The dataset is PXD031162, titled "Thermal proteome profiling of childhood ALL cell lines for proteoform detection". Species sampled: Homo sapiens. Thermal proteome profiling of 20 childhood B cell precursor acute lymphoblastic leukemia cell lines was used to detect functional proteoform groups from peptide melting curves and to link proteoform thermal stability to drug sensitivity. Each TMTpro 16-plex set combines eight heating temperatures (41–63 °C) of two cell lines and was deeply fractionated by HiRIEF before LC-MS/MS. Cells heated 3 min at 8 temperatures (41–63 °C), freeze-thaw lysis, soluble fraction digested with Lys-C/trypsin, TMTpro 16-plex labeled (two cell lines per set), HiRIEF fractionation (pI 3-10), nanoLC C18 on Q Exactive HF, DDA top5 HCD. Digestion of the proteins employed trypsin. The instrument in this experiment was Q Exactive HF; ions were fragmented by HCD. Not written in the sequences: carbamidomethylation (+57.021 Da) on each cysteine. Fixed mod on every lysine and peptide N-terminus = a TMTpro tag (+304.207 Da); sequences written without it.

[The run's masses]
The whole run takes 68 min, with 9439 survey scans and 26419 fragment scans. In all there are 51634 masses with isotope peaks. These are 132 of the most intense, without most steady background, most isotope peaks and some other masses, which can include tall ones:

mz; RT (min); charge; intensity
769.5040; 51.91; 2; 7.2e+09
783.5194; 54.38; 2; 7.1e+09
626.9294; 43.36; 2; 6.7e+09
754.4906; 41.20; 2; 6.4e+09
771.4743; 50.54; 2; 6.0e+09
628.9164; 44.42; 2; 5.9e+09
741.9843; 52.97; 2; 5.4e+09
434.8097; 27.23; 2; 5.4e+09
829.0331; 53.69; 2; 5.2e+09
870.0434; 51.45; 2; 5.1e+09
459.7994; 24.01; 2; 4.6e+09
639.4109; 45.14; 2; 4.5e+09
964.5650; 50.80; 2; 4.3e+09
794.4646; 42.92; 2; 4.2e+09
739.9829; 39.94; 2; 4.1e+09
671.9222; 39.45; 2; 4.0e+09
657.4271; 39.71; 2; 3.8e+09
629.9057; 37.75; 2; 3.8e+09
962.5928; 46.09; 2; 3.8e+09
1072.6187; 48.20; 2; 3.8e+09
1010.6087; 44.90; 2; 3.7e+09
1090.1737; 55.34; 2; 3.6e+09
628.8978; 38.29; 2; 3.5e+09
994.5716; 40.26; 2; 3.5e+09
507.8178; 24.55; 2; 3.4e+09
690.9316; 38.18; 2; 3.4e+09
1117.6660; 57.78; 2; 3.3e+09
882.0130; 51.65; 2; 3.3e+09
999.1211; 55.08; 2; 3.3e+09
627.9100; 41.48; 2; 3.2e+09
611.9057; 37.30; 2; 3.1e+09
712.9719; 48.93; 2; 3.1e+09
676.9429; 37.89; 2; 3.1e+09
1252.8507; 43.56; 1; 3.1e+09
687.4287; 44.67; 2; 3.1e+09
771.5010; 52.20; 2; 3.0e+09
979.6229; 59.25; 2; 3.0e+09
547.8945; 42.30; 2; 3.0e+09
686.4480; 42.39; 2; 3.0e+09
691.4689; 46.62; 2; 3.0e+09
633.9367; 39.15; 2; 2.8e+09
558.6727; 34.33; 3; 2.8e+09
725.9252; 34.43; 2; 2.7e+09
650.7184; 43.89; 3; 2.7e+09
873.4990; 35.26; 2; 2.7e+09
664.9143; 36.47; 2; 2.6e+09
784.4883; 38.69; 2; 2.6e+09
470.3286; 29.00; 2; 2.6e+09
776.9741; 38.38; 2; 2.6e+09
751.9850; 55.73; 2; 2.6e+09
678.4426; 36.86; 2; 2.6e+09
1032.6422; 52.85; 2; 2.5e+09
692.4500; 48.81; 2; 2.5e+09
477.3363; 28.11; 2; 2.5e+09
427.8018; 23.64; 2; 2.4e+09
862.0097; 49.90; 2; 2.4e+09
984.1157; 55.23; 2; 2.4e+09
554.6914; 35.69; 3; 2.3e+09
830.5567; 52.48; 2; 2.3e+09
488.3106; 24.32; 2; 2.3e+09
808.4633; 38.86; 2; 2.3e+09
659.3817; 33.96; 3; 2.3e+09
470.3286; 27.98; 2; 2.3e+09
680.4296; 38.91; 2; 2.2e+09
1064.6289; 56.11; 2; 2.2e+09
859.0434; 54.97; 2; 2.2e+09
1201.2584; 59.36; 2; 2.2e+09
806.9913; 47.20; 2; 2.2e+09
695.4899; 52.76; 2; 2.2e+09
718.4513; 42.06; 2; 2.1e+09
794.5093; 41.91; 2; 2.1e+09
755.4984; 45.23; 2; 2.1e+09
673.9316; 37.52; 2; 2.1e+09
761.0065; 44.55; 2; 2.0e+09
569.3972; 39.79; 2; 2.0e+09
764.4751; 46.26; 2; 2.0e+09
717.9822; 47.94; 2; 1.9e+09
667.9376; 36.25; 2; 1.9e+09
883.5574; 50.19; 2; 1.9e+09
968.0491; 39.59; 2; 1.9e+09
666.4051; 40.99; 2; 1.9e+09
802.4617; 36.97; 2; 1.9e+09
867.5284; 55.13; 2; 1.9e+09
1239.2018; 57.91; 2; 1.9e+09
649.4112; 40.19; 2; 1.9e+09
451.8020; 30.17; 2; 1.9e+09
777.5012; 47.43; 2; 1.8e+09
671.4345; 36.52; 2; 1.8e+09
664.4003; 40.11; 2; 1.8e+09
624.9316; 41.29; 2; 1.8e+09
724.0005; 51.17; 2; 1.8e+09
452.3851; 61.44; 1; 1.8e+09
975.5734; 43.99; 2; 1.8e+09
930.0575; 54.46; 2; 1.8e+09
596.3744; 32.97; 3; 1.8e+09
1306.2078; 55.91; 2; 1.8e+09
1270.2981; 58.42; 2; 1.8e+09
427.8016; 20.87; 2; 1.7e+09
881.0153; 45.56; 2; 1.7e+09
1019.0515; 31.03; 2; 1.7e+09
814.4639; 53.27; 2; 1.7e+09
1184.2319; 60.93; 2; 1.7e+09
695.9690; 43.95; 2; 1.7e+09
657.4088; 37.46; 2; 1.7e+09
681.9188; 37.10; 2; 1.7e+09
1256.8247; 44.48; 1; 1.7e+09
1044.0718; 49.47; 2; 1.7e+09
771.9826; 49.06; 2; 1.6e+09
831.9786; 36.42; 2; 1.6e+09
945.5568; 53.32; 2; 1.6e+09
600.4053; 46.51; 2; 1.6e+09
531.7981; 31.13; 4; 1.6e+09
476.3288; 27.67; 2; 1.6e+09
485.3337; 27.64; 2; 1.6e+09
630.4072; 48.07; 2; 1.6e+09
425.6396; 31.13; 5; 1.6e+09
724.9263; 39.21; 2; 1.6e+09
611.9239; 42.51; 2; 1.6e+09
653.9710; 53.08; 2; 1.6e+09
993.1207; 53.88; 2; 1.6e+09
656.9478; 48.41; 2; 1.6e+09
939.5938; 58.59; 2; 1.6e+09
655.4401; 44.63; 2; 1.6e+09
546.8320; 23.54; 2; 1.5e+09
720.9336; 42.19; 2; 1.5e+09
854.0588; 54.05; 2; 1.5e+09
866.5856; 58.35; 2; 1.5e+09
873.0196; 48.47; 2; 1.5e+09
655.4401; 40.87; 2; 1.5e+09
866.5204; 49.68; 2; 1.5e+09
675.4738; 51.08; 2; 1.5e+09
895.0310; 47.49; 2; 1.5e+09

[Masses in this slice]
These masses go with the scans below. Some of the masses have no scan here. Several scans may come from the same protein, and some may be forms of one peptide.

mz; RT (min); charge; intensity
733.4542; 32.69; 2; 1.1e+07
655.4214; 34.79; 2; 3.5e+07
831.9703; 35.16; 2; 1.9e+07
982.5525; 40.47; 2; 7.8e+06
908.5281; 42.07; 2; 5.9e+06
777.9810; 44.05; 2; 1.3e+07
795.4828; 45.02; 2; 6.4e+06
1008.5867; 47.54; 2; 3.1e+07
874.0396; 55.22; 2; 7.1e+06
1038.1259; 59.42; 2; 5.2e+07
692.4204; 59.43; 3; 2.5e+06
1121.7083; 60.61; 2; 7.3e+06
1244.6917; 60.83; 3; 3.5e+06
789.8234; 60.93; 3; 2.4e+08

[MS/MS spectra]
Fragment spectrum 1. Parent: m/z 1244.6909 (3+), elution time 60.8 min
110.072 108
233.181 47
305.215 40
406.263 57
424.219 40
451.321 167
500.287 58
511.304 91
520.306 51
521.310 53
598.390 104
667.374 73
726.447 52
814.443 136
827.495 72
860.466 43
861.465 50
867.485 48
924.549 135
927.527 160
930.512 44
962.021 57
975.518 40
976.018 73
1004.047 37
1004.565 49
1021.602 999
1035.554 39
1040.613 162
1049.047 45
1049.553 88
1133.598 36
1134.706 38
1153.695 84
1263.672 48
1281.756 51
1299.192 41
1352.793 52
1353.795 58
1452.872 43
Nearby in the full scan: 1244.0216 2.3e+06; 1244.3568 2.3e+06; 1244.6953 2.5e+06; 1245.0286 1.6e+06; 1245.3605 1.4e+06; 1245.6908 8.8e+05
Candidate peptides: {"TNFFLLLQAVNSHCFPAFLAIPPTQFK selected as M+2": 0.85, "TNFFLLLQAVN[Deamidated]SHCFPAFLAIPPTQFK selected as M+1": 0.15}
The 1 Da shift has two readings: isotope or deamidation.
Peaks accounted for (first sequence): 110.072 = imm. H, 305.215 = tag ion, 406.263 = b1, 424.219 = PPTQ internal, 451.321 = y1, 500.287 = PAFLA internal, 511.304 = y6 2+, 520.306 = b2, 521.310 = FFLL internal, 598.390 = y2, 667.374 = b3, 726.447 = y3, 814.443 = b4, 827.495 = y4, 924.549 = y5, 927.527 = b5, 975.518 = b14 2+, 976.018 = b14 2+ isotope, 1021.602 = y6, 1040.613 = b6, 1049.047 = b15 2+, 1049.553 = b15 2+ isotope, 1153.695 = b7, 1281.756 = b8, 1352.793 = b9, 1353.795 = b9 isotope

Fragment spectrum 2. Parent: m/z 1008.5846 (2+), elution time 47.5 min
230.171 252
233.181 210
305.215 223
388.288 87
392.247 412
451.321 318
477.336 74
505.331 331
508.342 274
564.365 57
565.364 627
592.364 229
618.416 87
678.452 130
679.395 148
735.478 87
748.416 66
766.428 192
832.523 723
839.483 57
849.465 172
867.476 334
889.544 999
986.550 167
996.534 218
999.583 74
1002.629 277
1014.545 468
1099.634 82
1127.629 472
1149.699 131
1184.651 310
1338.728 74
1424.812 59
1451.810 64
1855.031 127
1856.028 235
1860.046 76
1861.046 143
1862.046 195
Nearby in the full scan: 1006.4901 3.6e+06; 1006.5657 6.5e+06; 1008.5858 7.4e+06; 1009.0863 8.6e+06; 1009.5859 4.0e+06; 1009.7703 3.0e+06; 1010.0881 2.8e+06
Candidate peptides: {"SLSSSTFLGPGLGGK": 0.99}
Peaks accounted for: 305.215 = tag ion, 392.247 = b1, 451.321 = y1, 477.336 = a2, 505.331 = b2, 508.342 = y2, 564.365 = a3, 565.364 = y3, 592.364 = b3, 678.452 = y4, 679.395 = b4, 748.416 = b5-H2O, 766.428 = b5, 832.523 = y6, 839.483 = a6, 849.465 = b6-H2O, 867.476 = b6, 889.544 = y7, 986.550 = a7, 996.534 = b7-H2O, 999.583 = p-H2O 2+, 1002.629 = y8, 1014.545 = b7, 1099.634 = a8, 1127.629 = b8, 1149.699 = y9, 1184.651 = b9, 1338.728 = b11, 1424.812 = y12, 1451.810 = b12

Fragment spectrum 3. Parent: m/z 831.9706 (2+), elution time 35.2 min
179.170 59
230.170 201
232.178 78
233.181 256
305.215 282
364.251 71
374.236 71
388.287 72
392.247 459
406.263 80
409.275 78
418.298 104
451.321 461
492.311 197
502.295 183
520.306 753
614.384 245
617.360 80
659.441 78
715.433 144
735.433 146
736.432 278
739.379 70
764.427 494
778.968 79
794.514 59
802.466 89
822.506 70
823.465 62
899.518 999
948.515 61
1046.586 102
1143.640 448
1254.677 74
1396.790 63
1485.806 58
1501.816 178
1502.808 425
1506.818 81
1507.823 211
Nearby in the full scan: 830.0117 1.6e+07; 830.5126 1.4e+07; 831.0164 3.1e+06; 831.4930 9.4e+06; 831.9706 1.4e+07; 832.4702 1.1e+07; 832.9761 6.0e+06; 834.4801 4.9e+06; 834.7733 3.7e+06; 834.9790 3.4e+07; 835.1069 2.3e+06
Candidate peptides: {"SQPFPSTYK": 0.99}
Peaks accounted for: 305.215 = tag ion, 364.251 = a1, 392.247 = b1, 451.321 = y1, 492.311 = a2, 502.295 = b2-H2O, 520.306 = b2, 614.384 = y2, 617.360 = b3, 715.433 = y3, 736.432 = a4, 764.427 = b4, 802.466 = y4, 823.465 = p-NH3 2+, 899.518 = y5, 948.515 = b6, 1046.586 = y6, 1143.640 = y7, 1254.677 = y8-NH3

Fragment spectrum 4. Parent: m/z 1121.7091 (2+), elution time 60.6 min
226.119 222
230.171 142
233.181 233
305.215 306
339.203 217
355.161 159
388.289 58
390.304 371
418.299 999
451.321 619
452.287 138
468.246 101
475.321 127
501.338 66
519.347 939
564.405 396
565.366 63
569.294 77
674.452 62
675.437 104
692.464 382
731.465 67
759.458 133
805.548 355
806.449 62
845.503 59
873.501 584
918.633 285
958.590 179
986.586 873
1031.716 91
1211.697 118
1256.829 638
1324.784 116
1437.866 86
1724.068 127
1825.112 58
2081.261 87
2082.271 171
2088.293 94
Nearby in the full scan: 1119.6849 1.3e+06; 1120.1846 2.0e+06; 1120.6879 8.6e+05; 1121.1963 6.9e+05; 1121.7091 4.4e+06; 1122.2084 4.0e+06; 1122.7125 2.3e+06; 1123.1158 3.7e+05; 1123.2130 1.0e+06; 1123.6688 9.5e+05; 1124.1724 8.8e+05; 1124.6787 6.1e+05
Candidate peptides: {"ITPE[Methyl]NLPQILLQLK": 0.90}
Peaks accounted for: 226.119 = PQ internal, 305.215 = tag ion, 339.203 = LPQ internal, 355.161 = PE[Methyl]N internal, 390.304 = a1, 418.299 = b1, 451.321 = y1, 452.287 = LPQI internal, 468.246 = PE[Methyl]NL internal, 501.338 = b2-H2O, 519.347 = b2, 564.405 = y2, 674.452 = y3-H2O, 675.437 = y3-NH3, 692.464 = y3, 731.465 = a4, 759.458 = b4, 805.548 = y4, 845.503 = a5, 873.501 = b5, 918.633 = y5, 958.590 = a6, 986.586 = b6, 1031.716 = y6, 1211.697 = b8, 1256.829 = y8, 1324.784 = b9, 1437.866 = b10, 1724.068 = y12, 1825.112 = y13

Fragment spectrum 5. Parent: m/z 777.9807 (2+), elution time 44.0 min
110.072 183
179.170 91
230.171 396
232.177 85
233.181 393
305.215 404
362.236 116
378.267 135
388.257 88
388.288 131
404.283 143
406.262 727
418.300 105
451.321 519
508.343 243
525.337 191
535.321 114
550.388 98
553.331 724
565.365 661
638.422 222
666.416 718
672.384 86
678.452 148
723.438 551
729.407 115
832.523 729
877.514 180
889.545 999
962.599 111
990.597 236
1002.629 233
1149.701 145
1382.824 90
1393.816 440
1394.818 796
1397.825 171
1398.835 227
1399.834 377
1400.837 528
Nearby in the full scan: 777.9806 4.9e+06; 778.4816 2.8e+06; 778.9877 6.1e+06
Relative to scan 2, the neutral mass is about 461.21 Da lighter. Recurring here: scan 2's y1, y2, y3, y4, y6, y7, y8 and y9. Shifted by that mass: scan 2's b6 to 406.262 (b1 here), b7 to 553.331 (b2 here), b8 to 666.416 (b3 here), b9 to 723.438 (b4 here), b11 to 877.514 (b6 here).
Candidate peptides: {"TFLGPGLGGK": 0.99}
Peaks accounted for: 305.215 = tag ion, 378.267 = a1, 406.262 = b1, 451.321 = y1, 508.343 = y2, 525.337 = a2, 535.321 = b2-H2O, 553.331 = b2, 565.365 = y3, 638.422 = a3, 666.416 = b3, 678.452 = y4, 723.438 = b4, 832.523 = y6, 877.514 = b6, 889.545 = y7, 962.599 = a7, 990.597 = b7, 1002.629 = y8, 1149.701 = y9

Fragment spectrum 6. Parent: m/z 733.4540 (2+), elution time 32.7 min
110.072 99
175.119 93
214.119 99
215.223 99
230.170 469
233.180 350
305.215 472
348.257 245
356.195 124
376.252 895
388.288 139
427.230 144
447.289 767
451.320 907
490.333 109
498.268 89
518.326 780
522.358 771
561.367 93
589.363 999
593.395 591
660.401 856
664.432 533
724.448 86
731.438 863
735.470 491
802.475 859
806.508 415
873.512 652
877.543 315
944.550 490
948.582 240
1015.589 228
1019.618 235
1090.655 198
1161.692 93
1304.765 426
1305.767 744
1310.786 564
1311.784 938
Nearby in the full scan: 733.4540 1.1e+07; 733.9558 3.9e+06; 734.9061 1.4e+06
Candidate peptides: {"AAAAAAAAAAK": 0.99}
Peaks accounted for: 214.119 = AAA internal, 305.215 = tag ion, 348.257 = a1, 376.252 = b1, 447.289 = b2, 451.320 = y1, 490.333 = a3, 518.326 = b3, 522.358 = y2, 561.367 = a4, 589.363 = b4, 593.395 = y3, 660.401 = b5, 664.432 = y4, 724.448 = p-H2O 2+, 731.438 = b6, 735.470 = y5, 802.475 = b7, 806.508 = y6, 873.512 = b8, 877.543 = y7, 944.550 = b9, 948.582 = y8, 1015.589 = b10, 1019.618 = y9, 1090.655 = y10

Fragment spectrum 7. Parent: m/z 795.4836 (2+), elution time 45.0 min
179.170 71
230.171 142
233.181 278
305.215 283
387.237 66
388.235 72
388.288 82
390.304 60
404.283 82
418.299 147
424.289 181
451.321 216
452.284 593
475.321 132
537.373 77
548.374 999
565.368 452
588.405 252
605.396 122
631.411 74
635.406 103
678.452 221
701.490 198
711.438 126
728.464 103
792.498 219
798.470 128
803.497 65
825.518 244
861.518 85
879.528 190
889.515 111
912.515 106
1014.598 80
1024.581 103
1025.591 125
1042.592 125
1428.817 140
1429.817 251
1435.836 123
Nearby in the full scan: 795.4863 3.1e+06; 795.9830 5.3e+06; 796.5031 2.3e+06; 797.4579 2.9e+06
Candidate peptides: {"FIINSYPK": 0.99}
Peaks accounted for: 305.215 = tag ion, 424.289 = a1, 451.321 = y1, 452.284 = b1, 537.373 = a2, 548.374 = y2, 565.368 = b2, 678.452 = b3, 711.438 = y3, 792.498 = b4, 798.470 = y4, 861.518 = b5-H2O, 879.528 = b5, 912.515 = y5, 1014.598 = a6, 1024.581 = b6-H2O, 1025.591 = y6, 1042.592 = b6

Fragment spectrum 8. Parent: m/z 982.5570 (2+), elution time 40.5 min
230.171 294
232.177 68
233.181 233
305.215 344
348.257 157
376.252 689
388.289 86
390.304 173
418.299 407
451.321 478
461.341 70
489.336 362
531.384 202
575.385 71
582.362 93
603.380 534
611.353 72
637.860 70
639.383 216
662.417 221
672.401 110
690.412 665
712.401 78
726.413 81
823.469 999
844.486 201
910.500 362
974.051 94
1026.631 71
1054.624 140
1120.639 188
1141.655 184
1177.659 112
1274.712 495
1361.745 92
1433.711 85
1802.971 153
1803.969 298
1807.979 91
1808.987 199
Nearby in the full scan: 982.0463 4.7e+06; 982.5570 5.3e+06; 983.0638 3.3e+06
Candidate peptides: {"ALNSPGPLSPSGMK": 0.90}
Peaks accounted for: 305.215 = tag ion, 348.257 = a1, 376.252 = b1, 451.321 = y1, 461.341 = a2, 489.336 = b2, 575.385 = a3, 582.362 = y2, 603.380 = b3, 637.860 = y10 2+, 639.383 = y3, 662.417 = a4, 672.401 = b4-H2O, 690.412 = b4, 726.413 = y4, 823.469 = y5, 844.486 = b6, 910.500 = y6, 974.051 = p-NH3 2+, 1026.631 = a8, 1054.624 = b8, 1120.639 = y8, 1141.655 = b9, 1177.659 = y9, 1274.712 = y10, 1361.745 = y11

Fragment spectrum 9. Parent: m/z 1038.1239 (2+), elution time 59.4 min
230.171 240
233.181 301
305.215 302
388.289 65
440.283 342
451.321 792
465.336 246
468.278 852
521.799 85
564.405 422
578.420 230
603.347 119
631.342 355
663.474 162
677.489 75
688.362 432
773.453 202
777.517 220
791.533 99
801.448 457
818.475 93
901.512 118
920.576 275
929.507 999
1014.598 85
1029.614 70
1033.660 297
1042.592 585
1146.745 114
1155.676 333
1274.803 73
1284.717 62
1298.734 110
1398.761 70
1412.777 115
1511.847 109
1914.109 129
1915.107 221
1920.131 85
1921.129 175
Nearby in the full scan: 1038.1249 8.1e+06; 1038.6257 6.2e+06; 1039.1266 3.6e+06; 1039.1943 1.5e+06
Candidate peptides: {"YYGLQILE[Methyl]NVIK": 0.90}
Peaks accounted for: 305.215 = tag ion, 440.283 = a1, 451.321 = y1, 468.278 = b1, 564.405 = y2, 603.347 = a2, 631.342 = b2, 663.474 = y3, 688.362 = b3, 773.453 = a4, 777.517 = y4, 801.448 = b4, 901.512 = a5, 920.576 = y5, 929.507 = b5, 1014.598 = a6, 1029.614 = p-NH3 2+, 1033.660 = y6, 1042.592 = b6, 1146.745 = y7, 1155.676 = b7, 1274.803 = y8, 1298.734 = b8, 1412.777 = b9, 1511.847 = b10

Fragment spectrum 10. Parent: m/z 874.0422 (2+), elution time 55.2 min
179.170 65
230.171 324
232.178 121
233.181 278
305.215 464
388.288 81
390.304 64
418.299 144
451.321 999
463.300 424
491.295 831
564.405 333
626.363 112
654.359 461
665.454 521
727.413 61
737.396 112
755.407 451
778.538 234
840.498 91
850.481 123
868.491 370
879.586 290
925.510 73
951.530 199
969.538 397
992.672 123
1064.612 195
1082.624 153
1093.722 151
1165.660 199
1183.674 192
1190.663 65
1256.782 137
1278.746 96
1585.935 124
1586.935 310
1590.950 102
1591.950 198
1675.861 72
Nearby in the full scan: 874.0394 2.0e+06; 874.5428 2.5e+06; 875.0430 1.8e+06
Candidate peptides: {"WYTLTLTIK": 0.99}
Peaks accounted for: 305.215 = tag ion, 451.321 = y1, 463.300 = a1, 491.295 = b1, 564.405 = y2, 626.363 = a2, 654.359 = b2, 665.454 = y3, 727.413 = a3, 737.396 = b3-H2O, 755.407 = b3, 778.538 = y4, 840.498 = a4, 850.481 = b4-H2O, 868.491 = b4, 879.586 = y5, 951.530 = b5-H2O, 969.538 = b5, 992.672 = y6, 1064.612 = b6-H2O, 1082.624 = b6, 1093.722 = y7, 1165.660 = b7-H2O, 1183.674 = b7, 1256.782 = y8, 1278.746 = b8-H2O

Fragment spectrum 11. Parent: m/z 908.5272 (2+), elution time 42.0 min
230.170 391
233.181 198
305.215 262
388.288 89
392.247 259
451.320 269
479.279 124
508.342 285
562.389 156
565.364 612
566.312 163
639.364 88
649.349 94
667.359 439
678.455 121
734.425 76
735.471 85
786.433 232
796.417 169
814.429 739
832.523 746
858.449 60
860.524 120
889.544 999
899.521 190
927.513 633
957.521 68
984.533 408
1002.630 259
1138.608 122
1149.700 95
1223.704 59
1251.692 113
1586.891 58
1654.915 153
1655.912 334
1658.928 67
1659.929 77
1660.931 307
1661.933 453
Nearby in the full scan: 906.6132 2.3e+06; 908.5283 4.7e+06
Compared with scan 2, the neutral mass is about 200.11 Da lighter. Recurring here: scan 2's b1, y1, y2, y3, y6, y7, y8 and y9. Moved by the same mass: scan 2's b4 to 479.279 (b2 here), b5 to 566.312 (b3 here), b6 to 667.359 (b4 here), b7 to 814.429 (b5 here), b8 to 927.513 (b6 here).
Candidate peptides: {"SSSTFLGPGLGGK": 0.99}
Peaks accounted for: 305.215 = tag ion, 392.247 = b1, 451.320 = y1, 479.279 = b2, 508.342 = y2, 565.364 = y3, 566.312 = b3, 639.364 = a4, 649.349 = b4-H2O, 667.359 = b4, 735.471 = y5, 786.433 = a5, 796.417 = b5-H2O, 814.429 = b5, 832.523 = y6, 889.544 = y7, 899.521 = p-H2O 2+, 927.513 = b6, 984.533 = b7, 1002.630 = y8, 1138.608 = b9, 1149.700 = y9, 1223.704 = a10, 1251.692 = b10

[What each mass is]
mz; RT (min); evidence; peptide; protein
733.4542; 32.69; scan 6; AAAAAAAAAAK; RPL14 (or a close relative)
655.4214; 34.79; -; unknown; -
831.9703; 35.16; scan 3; SQPFPSTYK; GALC
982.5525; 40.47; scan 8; ALNSPGPLSPSGMK; TCF3
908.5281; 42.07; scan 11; SSSTFLGPGLGGK; TCF3
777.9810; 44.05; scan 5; TFLGPGLGGK; TCF3
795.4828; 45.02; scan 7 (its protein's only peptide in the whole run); FIINSYPK; PTCD3 (rests on one peptide)
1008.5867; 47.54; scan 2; SLSSSTFLGPGLGGK; TCF3
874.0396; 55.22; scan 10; WYTLTLTIK; GALC
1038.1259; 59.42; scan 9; YYGLQILE[Methyl]NVIK; XPO1
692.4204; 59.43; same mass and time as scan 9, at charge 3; YYGLQILE[Methyl]NVIK; XPO1
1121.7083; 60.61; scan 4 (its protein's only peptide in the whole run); ITPE[Methyl]NLPQILLQLK; MATR3 (rests on one peptide)
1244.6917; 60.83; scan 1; TNFFLLLQAVNSHCFPAFLAIPPTQFK selected as M+2; XPO1
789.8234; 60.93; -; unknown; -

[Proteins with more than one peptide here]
- Scans 1 and 9: 2 peptides of Exportin-1 (XPO1, O14980). These scans cover residues 77-88 and 846-872 of its 1071 residues.
- Scans 2, 5, 8 and 11: 4 peptides of Transcription factor E2-alpha (TCF3, P15923). These scans cover residues 87-101 and 131-144 of its 654 residues.
- Scans 3 and 10: 2 peptides of Galactocerebrosidase (GALC, P54803). These scans cover residues 483-491 and 629-637 of its 685 residues.